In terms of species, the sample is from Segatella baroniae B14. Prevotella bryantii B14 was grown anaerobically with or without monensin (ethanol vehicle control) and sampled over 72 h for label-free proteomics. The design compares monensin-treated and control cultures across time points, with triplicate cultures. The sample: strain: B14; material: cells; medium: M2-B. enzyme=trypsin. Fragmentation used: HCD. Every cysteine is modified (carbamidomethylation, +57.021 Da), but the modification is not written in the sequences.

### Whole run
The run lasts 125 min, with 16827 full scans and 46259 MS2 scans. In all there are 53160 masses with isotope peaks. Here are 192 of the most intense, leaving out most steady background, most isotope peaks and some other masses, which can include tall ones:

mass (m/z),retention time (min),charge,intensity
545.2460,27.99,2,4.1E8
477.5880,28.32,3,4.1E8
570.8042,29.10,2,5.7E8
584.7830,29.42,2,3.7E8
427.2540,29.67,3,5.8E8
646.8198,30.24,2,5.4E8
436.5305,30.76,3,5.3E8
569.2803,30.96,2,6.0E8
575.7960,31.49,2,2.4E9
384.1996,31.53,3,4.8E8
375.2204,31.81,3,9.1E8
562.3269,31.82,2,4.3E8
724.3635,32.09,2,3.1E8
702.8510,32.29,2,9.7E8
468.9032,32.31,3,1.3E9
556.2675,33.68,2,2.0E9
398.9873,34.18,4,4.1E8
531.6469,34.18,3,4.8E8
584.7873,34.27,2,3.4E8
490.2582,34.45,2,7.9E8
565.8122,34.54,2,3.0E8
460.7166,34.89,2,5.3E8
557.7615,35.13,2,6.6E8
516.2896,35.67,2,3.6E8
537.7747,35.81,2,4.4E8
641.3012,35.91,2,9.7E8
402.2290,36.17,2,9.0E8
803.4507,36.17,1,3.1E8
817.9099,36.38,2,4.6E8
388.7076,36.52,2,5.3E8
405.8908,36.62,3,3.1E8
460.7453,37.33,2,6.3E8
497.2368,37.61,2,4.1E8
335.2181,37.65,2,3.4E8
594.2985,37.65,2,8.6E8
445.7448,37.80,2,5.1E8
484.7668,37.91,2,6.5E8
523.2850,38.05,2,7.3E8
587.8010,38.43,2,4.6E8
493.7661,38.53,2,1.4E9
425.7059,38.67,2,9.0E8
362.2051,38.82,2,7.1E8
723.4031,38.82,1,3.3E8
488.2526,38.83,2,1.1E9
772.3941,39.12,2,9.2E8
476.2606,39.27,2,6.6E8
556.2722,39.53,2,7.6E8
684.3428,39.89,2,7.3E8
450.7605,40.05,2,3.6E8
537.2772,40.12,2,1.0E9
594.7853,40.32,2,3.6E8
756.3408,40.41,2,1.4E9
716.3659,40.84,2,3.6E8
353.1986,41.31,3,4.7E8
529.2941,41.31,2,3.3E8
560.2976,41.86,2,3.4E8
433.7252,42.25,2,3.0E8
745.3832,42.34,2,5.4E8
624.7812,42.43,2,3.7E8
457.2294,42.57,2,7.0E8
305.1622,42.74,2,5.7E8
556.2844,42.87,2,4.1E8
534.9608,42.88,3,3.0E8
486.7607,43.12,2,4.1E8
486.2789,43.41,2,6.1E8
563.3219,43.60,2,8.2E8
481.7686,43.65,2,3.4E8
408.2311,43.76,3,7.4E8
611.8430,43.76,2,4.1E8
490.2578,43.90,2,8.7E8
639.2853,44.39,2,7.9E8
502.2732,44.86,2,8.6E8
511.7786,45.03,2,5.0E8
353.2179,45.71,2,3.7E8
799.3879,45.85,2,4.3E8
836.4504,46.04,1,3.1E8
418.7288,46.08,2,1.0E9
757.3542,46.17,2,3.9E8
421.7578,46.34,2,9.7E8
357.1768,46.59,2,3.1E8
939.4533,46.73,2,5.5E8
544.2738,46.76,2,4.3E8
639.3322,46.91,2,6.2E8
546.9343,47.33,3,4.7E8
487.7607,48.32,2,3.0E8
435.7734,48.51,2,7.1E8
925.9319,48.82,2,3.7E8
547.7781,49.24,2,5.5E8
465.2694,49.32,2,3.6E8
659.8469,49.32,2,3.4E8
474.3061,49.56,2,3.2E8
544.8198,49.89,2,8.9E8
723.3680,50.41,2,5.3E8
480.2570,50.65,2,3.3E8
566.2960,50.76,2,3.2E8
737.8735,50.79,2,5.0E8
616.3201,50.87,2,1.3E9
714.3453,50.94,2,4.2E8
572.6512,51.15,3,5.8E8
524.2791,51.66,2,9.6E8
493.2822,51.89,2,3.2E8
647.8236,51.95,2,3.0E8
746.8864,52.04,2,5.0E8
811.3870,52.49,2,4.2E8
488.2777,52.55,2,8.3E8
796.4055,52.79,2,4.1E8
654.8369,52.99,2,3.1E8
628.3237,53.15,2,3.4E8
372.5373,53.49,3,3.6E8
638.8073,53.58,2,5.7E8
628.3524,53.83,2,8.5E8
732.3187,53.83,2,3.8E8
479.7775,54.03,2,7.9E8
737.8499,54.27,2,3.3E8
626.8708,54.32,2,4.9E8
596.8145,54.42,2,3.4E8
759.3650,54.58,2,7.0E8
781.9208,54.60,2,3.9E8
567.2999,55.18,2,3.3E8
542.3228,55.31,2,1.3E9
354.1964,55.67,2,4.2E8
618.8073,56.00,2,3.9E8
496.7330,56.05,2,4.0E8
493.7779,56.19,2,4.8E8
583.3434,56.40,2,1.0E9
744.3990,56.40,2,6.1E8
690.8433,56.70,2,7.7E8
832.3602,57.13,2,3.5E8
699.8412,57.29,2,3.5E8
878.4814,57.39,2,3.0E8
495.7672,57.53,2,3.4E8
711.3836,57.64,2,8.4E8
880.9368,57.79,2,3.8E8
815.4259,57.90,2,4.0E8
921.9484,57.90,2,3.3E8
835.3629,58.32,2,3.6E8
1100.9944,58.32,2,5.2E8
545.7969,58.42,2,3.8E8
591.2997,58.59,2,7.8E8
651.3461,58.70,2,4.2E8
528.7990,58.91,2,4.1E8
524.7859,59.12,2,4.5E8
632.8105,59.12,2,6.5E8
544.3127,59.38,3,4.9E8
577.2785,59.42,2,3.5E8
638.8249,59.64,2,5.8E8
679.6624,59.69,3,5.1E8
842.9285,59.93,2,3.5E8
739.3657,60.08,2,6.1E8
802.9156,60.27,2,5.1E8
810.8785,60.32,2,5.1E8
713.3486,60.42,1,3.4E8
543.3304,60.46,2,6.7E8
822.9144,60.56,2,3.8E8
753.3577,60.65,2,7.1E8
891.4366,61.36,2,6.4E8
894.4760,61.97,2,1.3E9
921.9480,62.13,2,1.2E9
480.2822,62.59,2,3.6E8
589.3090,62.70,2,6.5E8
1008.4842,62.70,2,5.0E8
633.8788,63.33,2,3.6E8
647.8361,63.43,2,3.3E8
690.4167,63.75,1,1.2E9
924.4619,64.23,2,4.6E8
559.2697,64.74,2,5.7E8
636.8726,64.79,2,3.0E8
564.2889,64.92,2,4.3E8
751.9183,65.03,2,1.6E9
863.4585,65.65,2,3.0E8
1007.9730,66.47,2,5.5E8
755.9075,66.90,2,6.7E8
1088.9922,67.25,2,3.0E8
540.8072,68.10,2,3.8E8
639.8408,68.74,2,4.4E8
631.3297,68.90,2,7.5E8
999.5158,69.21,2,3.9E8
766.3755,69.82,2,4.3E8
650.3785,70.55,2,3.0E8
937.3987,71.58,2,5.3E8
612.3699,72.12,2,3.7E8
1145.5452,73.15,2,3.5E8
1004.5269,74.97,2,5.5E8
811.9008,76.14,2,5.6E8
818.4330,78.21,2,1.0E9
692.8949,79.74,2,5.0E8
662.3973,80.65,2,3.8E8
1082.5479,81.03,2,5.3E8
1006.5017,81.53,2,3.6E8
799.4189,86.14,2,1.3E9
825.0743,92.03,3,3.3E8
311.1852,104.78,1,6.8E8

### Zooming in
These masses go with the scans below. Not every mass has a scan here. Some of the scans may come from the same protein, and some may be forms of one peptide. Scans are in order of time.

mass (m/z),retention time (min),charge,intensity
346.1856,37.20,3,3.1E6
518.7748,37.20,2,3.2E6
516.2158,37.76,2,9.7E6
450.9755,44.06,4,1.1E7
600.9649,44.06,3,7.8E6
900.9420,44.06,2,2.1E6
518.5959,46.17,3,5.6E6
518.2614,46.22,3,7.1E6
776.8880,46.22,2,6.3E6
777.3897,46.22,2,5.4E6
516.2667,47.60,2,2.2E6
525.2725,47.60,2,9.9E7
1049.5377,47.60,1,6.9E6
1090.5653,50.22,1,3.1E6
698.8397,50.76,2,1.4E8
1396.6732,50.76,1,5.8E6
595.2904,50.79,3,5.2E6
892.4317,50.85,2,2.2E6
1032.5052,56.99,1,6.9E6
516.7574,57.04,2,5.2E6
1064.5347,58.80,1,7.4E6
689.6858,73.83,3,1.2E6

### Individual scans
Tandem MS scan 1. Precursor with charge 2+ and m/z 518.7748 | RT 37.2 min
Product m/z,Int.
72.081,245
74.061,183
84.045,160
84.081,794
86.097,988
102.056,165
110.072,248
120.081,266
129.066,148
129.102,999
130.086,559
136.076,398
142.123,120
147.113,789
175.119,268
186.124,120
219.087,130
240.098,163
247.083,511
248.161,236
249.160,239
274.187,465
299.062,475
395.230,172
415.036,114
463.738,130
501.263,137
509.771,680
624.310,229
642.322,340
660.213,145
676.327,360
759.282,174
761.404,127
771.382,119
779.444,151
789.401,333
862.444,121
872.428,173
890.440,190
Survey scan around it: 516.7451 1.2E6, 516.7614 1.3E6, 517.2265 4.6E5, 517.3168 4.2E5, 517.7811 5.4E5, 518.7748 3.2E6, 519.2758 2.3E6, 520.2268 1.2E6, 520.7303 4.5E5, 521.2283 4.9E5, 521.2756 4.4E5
Suggested sequence: EQLRDFTK (99%)
Ion assignments: 74.061 is immonium T, 84.045 is immonium E-H2O, 84.081 is immonium K-NH3, 86.097 is immonium L/I, 102.056 is a1, 120.081 is immonium F, 129.102 is y1-H2O, 130.086 is y1-NH3, 147.113 is y1, 240.098 is b2-H2O, 248.161 is y2, 395.230 is y3, 509.771 is parent-H2O 2+, 624.310 is b5-H2O, 642.322 is b5, 771.382 is b6-H2O, 779.444 is y6, 789.401 is b6, 862.444 is a7, 872.428 is b7-H2O, 890.440 is b7

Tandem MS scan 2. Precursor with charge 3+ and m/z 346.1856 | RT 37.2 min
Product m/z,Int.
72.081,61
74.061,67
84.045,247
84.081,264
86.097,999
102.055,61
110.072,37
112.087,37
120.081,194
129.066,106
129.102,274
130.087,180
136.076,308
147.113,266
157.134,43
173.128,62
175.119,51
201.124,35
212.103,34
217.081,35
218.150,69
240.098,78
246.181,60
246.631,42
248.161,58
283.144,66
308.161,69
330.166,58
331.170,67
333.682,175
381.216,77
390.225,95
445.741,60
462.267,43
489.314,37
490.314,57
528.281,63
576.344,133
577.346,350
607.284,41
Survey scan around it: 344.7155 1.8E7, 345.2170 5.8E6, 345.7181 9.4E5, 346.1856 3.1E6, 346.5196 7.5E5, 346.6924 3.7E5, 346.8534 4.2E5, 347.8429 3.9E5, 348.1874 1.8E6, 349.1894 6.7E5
Suggested sequence: EQLRDFTK (98%)
Ion assignments: 74.061 is y1 2+, 84.045 is immonium E-H2O, 84.081 is immonium K-NH3, 86.097 is immonium L/I, 102.055 is a1, 112.087 is immonium R-NH3, 120.081 is immonium F, 129.102 is y1-H2O, 130.087 is y1-NH3, 147.113 is y1, 240.098 is b2-H2O, 248.161 is y2, 333.682 is y5 2+, 381.216 is y6-H2O 2+, 390.225 is y6 2+, 445.741 is y7-NH3 2+

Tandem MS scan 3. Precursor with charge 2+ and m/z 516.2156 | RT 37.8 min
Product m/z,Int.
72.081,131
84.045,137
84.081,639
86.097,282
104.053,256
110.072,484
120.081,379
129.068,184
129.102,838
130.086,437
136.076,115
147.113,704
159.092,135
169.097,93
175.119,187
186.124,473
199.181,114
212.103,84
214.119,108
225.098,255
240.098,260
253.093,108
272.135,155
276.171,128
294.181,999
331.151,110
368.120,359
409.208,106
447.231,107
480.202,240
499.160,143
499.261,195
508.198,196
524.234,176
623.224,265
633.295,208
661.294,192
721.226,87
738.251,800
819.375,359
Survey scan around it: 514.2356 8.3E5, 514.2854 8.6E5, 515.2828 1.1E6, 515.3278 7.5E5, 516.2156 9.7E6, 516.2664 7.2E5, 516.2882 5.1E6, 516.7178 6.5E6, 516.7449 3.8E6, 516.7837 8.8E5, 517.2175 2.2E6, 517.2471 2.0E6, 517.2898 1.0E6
Suggested sequence: [-17.0265]-QQMHDDFK (99%)
Ion assignments: 84.045 is a1, 84.081 is immonium K-NH3, 104.053 is immonium M, 110.072 is immonium H, 120.081 is immonium F, 129.102 is y1-H2O, 130.086 is y1-NH3, 147.113 is y1, 212.103 is a2, 225.098 is int HD-CO, 240.098 is b2, 253.093 is int HD, 276.171 is y2-H2O, 294.181 is y2, 331.151 is y5 2+, 368.120 is int HDD, 409.208 is y3, 480.202 is a4, 499.160 is int MHDD, 508.198 is b4, 524.234 is y4, 623.224 is b5, 661.294 is y5, 721.226 is b6-NH3, 738.251 is b6

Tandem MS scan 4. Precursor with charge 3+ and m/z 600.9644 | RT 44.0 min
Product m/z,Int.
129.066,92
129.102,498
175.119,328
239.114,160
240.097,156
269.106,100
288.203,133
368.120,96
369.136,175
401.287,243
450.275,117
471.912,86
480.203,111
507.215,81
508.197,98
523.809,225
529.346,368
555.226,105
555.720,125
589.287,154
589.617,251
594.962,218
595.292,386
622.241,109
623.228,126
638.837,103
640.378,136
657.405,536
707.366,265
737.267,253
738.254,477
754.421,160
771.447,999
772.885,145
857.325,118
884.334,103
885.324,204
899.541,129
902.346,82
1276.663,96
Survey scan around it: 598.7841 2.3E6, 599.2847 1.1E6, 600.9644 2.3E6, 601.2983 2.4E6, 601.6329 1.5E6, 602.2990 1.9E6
Suggested sequence: QQMHDDFKNQQLIR (99%)
Ion assignments: 175.119 is y1, 239.114 is b2-H2O, 240.097 is b2-NH3, 269.106 is int MH, 288.203 is y2, 368.120 is int HDD, 369.136 is b6-H2O 2+, 401.287 is y3, 450.275 is y7 2+, 471.912 is y11 3+, 507.215 is b4-H2O, 508.197 is b4-NH3, 523.809 is y8 2+, 529.346 is y4, 594.962 is parent-H2O 3+, 595.292 is parent-NH3 3+, 622.241 is b5-H2O, 623.228 is b5-NH3, 638.837 is y10 2+, 640.378 is y5-NH3, 657.405 is y5, 707.366 is y11 2+, 737.267 is b6-H2O, 738.254 is b6-NH3, 754.421 is y6-NH3, 771.447 is y6, 772.885 is y12 2+, 884.334 is b7-H2O, 885.324 is b7-NH3, 899.541 is y7, 902.346 is b7, 1276.663 is y10

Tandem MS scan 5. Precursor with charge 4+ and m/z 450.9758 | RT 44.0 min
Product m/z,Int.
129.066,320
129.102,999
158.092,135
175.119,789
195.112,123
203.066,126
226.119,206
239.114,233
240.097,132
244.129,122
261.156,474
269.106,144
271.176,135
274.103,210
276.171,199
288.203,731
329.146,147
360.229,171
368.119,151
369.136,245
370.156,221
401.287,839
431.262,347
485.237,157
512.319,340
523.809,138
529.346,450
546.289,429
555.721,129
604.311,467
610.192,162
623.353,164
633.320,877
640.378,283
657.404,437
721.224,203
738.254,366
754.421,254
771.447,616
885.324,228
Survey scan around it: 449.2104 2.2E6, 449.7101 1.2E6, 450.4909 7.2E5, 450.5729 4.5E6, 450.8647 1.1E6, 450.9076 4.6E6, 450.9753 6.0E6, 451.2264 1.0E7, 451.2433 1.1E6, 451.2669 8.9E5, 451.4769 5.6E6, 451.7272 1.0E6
The same neutral mass as scan 4, in a different charge state and at about the same time. Shared peaks include that scan's y1, y2, y3, y4, y5, y6 and y8 2+.
Suggested sequence: QQMHDDFKNQQLIR (99%)
Ion assignments: 158.092 is y1-NH3, 175.119 is y1, 239.114 is b2-H2O, 240.097 is b2-NH3, 269.106 is int MH, 271.176 is y2-NH3, 288.203 is y2, 368.119 is int HDD, 369.136 is b6-H2O 2+, 370.156 is b3-H2O, 401.287 is y3, 512.319 is y4-NH3, 523.809 is y8 2+, 529.346 is y4, 640.378 is y5-NH3, 657.404 is y5, 738.254 is b6-NH3, 754.421 is y6-NH3, 771.447 is y6, 885.324 is b7-NH3
Probably mixed in: FKAGAELSDAVNK/3 at m/z 450.58, with 261.156 is y2, 276.171 is b2, 431.262 is y4, 546.289 is y5, 604.311 is b6, 633.320 is y6

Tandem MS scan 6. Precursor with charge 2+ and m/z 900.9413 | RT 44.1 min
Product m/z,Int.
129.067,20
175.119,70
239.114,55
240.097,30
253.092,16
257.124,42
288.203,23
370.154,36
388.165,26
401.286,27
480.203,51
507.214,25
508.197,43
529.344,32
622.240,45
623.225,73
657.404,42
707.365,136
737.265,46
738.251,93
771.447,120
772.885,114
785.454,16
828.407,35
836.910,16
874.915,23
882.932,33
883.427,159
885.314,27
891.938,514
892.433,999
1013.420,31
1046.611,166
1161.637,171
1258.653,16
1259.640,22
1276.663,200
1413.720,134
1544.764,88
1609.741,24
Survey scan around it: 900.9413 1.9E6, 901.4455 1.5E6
The same neutral mass as scan 4, in a different charge state and at about the same time. The peaks in common include that scan's y2, y3, y4, y5, y6, y10, y11 2+ and y12 2+.
Suggested sequence: QQMHDDFKNQQLIR (99%)
Ion assignments: 175.119 is y1, 239.114 is b2-H2O, 240.097 is b2-NH3, 253.092 is int HD, 257.124 is b2, 288.203 is y2, 370.154 is b3-H2O, 388.165 is b3, 401.286 is y3, 507.214 is b4-H2O, 508.197 is b4-NH3, 529.344 is y4, 622.240 is b5-H2O, 623.225 is b5-NH3, 657.404 is y5, 707.365 is y11 2+, 737.265 is b6-H2O, 738.251 is b6-NH3, 771.447 is y6, 772.885 is y12 2+, 828.407 is y13-NH3 2+, 836.910 is y13 2+, 885.314 is b7-NH3, 891.938 is parent-H2O 2+, 892.433 is parent-NH3 2+, 1013.420 is b8-NH3, 1046.611 is y8, 1161.637 is y9, 1258.653 is y10-H2O, 1259.640 is y10-NH3, 1276.663 is y10, 1413.720 is y11, 1544.764 is y12, 1609.741 is b13-NH3

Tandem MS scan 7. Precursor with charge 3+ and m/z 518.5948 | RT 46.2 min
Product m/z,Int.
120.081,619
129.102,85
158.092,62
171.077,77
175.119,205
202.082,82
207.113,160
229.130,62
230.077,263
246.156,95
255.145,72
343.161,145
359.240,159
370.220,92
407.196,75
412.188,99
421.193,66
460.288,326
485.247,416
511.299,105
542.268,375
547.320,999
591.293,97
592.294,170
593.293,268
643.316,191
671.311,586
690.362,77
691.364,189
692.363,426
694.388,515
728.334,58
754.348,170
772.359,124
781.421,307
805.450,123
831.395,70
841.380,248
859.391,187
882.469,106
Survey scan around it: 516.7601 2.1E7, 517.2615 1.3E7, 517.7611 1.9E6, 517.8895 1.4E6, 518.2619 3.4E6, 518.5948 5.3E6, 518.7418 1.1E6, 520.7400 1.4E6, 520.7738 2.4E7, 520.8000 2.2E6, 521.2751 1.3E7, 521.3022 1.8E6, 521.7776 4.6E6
Suggested sequence: RVNDGETSFSTLAR at M+1 (99%)
Ion assignments: 120.081 is b2-NH3 2+, 158.092 is y1-NH3, 175.119 is y1, 202.082 is int ND-CO, 229.130 is y2-NH3, 230.077 is int ND, 246.156 is y2, 359.240 is y3, 370.220 is b3, 421.193 is b8-H2O 2+, 460.288 is y4, 485.247 is b4, 542.268 is b5, 547.320 is y5, 643.316 is a6, 671.311 is b6, 694.388 is y6, 754.348 is b7-H2O, 772.359 is b7, 781.421 is y7, 831.395 is a8, 841.380 is b8-H2O, 859.391 is b8, 882.469 is y8

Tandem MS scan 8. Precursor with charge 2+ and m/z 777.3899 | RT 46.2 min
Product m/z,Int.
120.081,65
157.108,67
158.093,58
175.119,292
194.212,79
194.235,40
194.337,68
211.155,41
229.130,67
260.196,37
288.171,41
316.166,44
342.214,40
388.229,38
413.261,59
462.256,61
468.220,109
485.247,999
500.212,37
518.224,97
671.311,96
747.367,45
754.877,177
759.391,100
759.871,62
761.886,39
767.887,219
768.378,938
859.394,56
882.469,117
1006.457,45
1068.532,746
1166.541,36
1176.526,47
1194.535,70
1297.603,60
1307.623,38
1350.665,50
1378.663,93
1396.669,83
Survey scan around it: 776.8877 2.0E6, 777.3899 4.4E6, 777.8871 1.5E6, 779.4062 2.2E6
Suggested sequence: RVNDGETSFSTLAR at M+1 (99%)
Ion assignments: 120.081 is immonium F, 157.108 is y1-H2O, 158.093 is y1-NH3, 175.119 is y1, 229.130 is y2-NH3, 342.214 is y3-NH3, 468.220 is b4-NH3, 485.247 is b4, 671.311 is b6, 767.887 is parent-H2O 2+, 768.378 is parent-NH3 2+, 859.394 is b8, 882.469 is y8, 1006.457 is b9, 1068.532 is y10, 1166.541 is y11-NH3, 1176.526 is b11-H2O, 1194.535 is b11, 1297.603 is y12, 1307.623 is b12, 1350.665 is a13, 1378.663 is b13, 1396.669 is y13

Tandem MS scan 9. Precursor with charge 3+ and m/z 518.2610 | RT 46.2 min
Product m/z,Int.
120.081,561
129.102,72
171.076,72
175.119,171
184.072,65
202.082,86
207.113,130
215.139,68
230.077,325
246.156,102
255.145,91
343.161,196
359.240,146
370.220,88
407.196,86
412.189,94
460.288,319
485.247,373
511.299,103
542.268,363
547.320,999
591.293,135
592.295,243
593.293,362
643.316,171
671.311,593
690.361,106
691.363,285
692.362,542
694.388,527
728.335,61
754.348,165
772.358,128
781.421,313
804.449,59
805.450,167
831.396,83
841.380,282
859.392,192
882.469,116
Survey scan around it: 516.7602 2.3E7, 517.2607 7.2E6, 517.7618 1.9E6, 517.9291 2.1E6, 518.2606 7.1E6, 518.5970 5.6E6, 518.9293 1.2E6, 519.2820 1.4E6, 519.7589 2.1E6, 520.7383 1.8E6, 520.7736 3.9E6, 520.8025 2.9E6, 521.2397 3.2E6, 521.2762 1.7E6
Suggested sequence: RVNDGETSFSTLAR (99%)
Ion assignments: 120.081 is b2-NH3 2+, 175.119 is y1, 202.082 is int ND-CO, 215.139 is int TL, 230.077 is int ND, 246.156 is y2, 359.240 is y3, 370.220 is b3, 460.288 is y4, 485.247 is b4, 542.268 is b5, 547.320 is y5, 643.316 is a6, 671.311 is b6, 694.388 is y6, 754.348 is b7-H2O, 772.358 is b7, 781.421 is y7, 831.396 is a8, 841.380 is b8-H2O, 859.392 is b8, 882.469 is y8

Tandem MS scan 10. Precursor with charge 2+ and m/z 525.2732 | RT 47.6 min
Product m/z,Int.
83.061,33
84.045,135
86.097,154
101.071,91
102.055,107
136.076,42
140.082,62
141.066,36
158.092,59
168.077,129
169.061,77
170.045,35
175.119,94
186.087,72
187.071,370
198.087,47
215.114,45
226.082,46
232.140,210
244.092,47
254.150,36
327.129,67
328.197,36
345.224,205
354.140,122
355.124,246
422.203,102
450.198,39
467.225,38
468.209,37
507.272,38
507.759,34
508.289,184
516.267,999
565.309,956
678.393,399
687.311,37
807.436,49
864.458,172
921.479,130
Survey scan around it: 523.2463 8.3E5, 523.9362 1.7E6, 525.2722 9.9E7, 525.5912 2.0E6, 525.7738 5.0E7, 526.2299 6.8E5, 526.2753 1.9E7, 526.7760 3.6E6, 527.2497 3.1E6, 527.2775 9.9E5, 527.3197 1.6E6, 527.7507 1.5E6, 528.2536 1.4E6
Suggested sequence: QGGELGYIGR (99%)
Ion assignments: 84.045 is immonium E-H2O, 86.097 is immonium L/I, 101.071 is a1, 102.055 is immonium E, 136.076 is immonium Y, 158.092 is a2, 168.077 is b2-H2O, 169.061 is b2-NH3, 175.119 is y1, 186.087 is b2, 187.071 is int GE, 215.114 is a3, 226.082 is b3-NH3, 232.140 is y2, 244.092 is int GGE, 328.197 is y3-NH3, 345.224 is y3, 354.140 is b4-H2O, 355.124 is b4-NH3, 467.225 is b5-H2O, 468.209 is b5-NH3, 508.289 is y4, 516.267 is parent-H2O 2+, 565.309 is y5, 678.393 is y6, 687.311 is b7-H2O, 807.436 is y7, 864.458 is y8, 921.479 is y9

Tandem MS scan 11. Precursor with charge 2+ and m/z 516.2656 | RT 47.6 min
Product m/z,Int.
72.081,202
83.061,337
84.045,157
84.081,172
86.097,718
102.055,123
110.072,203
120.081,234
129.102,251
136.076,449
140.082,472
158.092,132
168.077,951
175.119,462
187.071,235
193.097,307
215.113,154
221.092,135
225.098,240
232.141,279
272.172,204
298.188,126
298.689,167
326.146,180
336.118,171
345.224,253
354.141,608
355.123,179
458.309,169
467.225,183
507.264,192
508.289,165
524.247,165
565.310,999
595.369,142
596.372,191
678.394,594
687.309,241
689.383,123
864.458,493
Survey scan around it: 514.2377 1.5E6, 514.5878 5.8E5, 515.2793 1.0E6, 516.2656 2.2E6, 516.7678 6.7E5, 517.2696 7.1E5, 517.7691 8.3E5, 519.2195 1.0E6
Suggested sequence: QGGE[-18.0106]LGYIGR (30%)
Ion assignments: 84.045 is immonium Q-NH3, 86.097 is immonium L/I, 136.076 is immonium Y, 158.092 is a2, 168.077 is b2-H2O, 175.119 is y1, 193.097 is int GY-CO, 215.113 is a3, 221.092 is int GY, 225.098 is b3-H2O, 232.141 is y2, 326.146 is a4, 345.224 is y3, 354.141 is b4, 467.225 is b5, 507.264 is parent-H2O 2+, 508.289 is y4, 524.247 is b6, 565.310 is y5, 678.394 is y6, 687.309 is b7

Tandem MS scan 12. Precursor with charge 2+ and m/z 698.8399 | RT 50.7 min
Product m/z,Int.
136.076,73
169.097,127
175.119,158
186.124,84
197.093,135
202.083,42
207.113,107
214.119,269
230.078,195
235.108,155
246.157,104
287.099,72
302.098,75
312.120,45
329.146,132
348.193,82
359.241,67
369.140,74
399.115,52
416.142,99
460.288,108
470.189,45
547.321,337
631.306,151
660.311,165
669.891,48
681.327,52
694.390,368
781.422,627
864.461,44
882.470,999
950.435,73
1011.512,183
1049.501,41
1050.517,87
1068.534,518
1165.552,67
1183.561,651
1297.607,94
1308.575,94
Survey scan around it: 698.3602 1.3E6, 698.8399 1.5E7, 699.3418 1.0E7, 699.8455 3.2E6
Relative to scan 9, this peptide measures about 156.10 Da lighter. The peaks in common include that scan's y1, y2, y3, y4, y5, y6, y7 and y8. Shifted by that mass: scan 9's b3 to 214.119 (b2 here), b4 to 329.146 (b3 here).
Suggested sequence: VNDGETSFSTLAR (99%)
Ion assignments: 175.119 is y1, 186.124 is a2, 197.093 is b2-NH3, 202.083 is int ND-CO, 207.113 is int SF-CO, 214.119 is b2, 230.078 is int ND, 235.108 is int SF, 246.157 is y2, 287.099 is int NDG, 302.098 is int DGE, 312.120 is b3-NH3, 329.146 is b3, 359.241 is y3, 369.140 is b4-NH3, 416.142 is int NDGE, 460.288 is y4, 547.321 is y5, 694.390 is y6, 781.422 is y7, 864.461 is y8-H2O, 882.470 is y8, 1011.512 is y9, 1050.517 is y10-H2O, 1068.534 is y10, 1165.552 is y11-H2O, 1183.561 is y11, 1297.607 is y12

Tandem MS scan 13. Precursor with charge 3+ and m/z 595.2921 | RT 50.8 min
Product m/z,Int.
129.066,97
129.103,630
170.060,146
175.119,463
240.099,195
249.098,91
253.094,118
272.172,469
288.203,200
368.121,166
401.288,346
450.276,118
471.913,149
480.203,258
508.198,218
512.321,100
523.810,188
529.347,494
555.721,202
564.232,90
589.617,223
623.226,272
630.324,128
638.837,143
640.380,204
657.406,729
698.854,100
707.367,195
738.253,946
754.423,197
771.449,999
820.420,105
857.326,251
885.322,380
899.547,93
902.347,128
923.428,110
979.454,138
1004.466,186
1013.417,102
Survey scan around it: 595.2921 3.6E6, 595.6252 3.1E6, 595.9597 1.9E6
Compared with scan 6, the neutral mass is about 17.01 Da lighter. Recurring here: that scan's y1, y2, y3, y4, y5, y6 and y11 2+.
Suggested sequence: [-17.0265]-QQMHDDFKNQQLIR (99%)
Ion assignments: 175.119 is y1, 240.099 is b2, 253.094 is int HD, 288.203 is y2, 368.121 is int HDD, 401.288 is y3, 450.276 is y7 2+, 471.913 is y11 3+, 480.203 is a4, 508.198 is b4, 512.321 is y4-NH3, 523.810 is y8 2+, 529.347 is y4, 555.721 is b9-NH3 2+, 564.232 is b9 2+, 589.617 is parent-NH3 3+, 623.226 is b5, 630.324 is y10-NH3 2+, 638.837 is y10 2+, 640.380 is y5-NH3, 657.406 is y5, 698.854 is y11-NH3 2+, 707.367 is y11 2+, 738.253 is b6, 754.423 is y6-NH3, 771.449 is y6, 857.326 is a7, 885.322 is b7, 899.547 is y7, 1013.417 is b8

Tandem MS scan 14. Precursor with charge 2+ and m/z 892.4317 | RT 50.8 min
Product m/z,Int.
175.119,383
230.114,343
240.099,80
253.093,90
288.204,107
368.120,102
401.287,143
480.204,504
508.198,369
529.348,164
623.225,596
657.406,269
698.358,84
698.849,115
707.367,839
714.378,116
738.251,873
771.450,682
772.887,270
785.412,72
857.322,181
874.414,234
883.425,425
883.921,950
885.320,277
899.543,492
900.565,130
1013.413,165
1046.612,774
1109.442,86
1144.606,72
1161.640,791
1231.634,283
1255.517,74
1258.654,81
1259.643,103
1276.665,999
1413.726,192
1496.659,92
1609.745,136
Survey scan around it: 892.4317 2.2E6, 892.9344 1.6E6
Same neutral mass as scan 13, at another charge and at about the same time. Shared peaks include scan 13's y1, y2, y3, y4, y5, y6, y7 and y11 2+.
Suggested sequence: [-17.0265]-QQMHDDFKNQQLIR (99%)
Ion assignments: 175.119 is y1, 240.099 is b2, 253.093 is int HD, 288.204 is y2, 368.120 is int HDD, 401.287 is y3, 480.204 is a4, 508.198 is b4, 529.348 is y4, 623.225 is b5, 657.406 is y5, 698.358 is y11-H2O 2+, 698.849 is y11-NH3 2+, 707.367 is y11 2+, 738.251 is b6, 771.450 is y6, 772.887 is y12 2+, 857.322 is a7, 883.425 is parent-H2O 2+, 883.921 is parent-NH3 2+, 885.320 is b7, 899.543 is y7, 1013.413 is b8, 1046.612 is y8, 1109.442 is b9-H2O, 1144.606 is y9-NH3, 1161.640 is y9, 1255.517 is b10, 1258.654 is y10-H2O, 1259.643 is y10-NH3, 1276.665 is y10, 1413.726 is y11, 1496.659 is b12, 1609.745 is b13

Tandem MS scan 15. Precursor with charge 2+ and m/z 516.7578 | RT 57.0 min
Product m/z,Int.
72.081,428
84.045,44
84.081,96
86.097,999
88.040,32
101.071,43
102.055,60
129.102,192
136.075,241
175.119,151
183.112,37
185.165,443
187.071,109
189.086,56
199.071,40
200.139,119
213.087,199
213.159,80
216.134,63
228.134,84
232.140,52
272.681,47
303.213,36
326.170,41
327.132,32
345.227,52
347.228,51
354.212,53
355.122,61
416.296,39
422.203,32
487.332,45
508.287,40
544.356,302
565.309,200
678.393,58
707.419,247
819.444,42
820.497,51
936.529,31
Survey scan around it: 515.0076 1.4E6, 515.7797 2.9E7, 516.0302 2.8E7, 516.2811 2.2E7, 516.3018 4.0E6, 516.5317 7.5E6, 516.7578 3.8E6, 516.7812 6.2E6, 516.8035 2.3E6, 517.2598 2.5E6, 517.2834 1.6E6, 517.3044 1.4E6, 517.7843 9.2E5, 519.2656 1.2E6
Against scan 10, this peptide measures about 17.03 Da lighter. The peaks in common include that scan's y1, y2, y3, y4, y5 and y6.
Suggested sequence: [-17.0265]-QGGELGYIGR (99%)
Ion assignments: 84.045 is a1, 86.097 is immonium L/I, 101.071 is immonium Q, 102.055 is immonium E, 136.075 is immonium Y, 175.119 is y1, 232.140 is y2, 327.132 is a4, 345.227 is y3, 355.122 is b4, 508.287 is y4, 565.309 is y5, 678.393 is y6
Probably mixed in: VINLDKESEPDIYGAIKR/4 at m/z 515.78, with 213.159 is b2, 303.213 is y2, 416.296 is y3, 487.332 is y4, 544.356 is y5, 707.419 is y6

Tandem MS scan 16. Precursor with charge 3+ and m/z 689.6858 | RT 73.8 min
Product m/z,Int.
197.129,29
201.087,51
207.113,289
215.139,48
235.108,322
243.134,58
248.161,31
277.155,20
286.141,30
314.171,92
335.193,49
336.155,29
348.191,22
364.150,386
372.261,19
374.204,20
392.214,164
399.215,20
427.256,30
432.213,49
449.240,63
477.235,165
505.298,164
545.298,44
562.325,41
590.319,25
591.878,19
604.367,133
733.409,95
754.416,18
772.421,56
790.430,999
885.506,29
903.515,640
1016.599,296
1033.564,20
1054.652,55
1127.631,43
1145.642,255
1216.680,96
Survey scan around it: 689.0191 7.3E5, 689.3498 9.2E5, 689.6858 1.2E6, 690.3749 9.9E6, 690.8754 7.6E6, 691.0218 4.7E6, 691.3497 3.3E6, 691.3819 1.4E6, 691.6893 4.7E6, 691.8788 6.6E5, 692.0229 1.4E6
Suggested sequence: GM[+15.9949]LDPAFANVAFNLTDPKK at M+2 (35%) or EYFFTPHYPLNEQILR (5%)
Ion assignments (top candidate): 372.261 is y3, 1033.564 is y9

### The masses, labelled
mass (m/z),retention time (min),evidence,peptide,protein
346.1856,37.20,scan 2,EQLRDFTK,Peptidyl-prolyl cis-trans isomerase family protein (D8DZV4)
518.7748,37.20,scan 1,EQLRDFTK,Peptidyl-prolyl cis-trans isomerase family protein (D8DZV4)
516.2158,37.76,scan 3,[-17.0265]-QQMHDDFK,Peptidyl-prolyl cis-trans isomerase family protein (D8DZV4)
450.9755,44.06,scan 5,QQMHDDFKNQQLIR,Peptidyl-prolyl cis-trans isomerase family protein (D8DZV4)
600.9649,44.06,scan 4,QQMHDDFKNQQLIR,Peptidyl-prolyl cis-trans isomerase family protein (D8DZV4)
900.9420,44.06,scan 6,QQMHDDFKNQQLIR,Peptidyl-prolyl cis-trans isomerase family protein (D8DZV4)
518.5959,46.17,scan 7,RVNDGETSFSTLAR at M+1,Peptidyl-prolyl cis-trans isomerase family protein (D8DZV4)
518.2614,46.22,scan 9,RVNDGETSFSTLAR,Peptidyl-prolyl cis-trans isomerase family protein (D8DZV4)
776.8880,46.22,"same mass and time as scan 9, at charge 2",RVNDGETSFSTLAR,Peptidyl-prolyl cis-trans isomerase family protein (D8DZV4)
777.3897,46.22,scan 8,RVNDGETSFSTLAR at M+1,Peptidyl-prolyl cis-trans isomerase family protein (D8DZV4)
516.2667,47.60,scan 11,QGGE[-18.0106]LGYIGR (only a guess),"Peptidyl-prolyl cis-trans isomerase family protein (D8DZV4), if the peptide is right"
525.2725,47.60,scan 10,QGGELGYIGR,Peptidyl-prolyl cis-trans isomerase family protein (D8DZV4)
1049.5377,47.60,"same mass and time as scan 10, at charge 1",QGGELGYIGR,Peptidyl-prolyl cis-trans isomerase family protein (D8DZV4)
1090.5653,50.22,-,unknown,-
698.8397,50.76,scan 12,VNDGETSFSTLAR,Peptidyl-prolyl cis-trans isomerase family protein (D8DZV4)
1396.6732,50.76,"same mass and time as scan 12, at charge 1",VNDGETSFSTLAR,Peptidyl-prolyl cis-trans isomerase family protein (D8DZV4)
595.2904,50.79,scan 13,[-17.0265]-QQMHDDFKNQQLIR,Peptidyl-prolyl cis-trans isomerase family protein (D8DZV4)
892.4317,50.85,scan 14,[-17.0265]-QQMHDDFKNQQLIR,Peptidyl-prolyl cis-trans isomerase family protein (D8DZV4)
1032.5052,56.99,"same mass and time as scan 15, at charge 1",[-17.0265]-QGGELGYIGR,Peptidyl-prolyl cis-trans isomerase family protein (D8DZV4)
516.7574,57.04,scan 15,[-17.0265]-QGGELGYIGR,Peptidyl-prolyl cis-trans isomerase family protein (D8DZV4)
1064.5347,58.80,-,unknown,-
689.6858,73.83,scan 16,GM[+15.9949]LDPAFANVAFNLTDPKK at M+2 (only a guess),"Peptidyl-prolyl cis-trans isomerase family protein (D8DZV4), if the peptide is right"

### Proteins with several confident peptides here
- Scans 1, 2, 3, 4, 5, 6, 7, 8, 9, 10, 12, 13, 14 and 15: 6 peptides of Peptidyl-prolyl cis-trans isomerase family protein (PBR_2815, D8DZV4, Segatella baroniae). These scans cover residues 160-173, 230-251 and 262-271 of its 486 residues. Scans 11 and 16 may belong here too.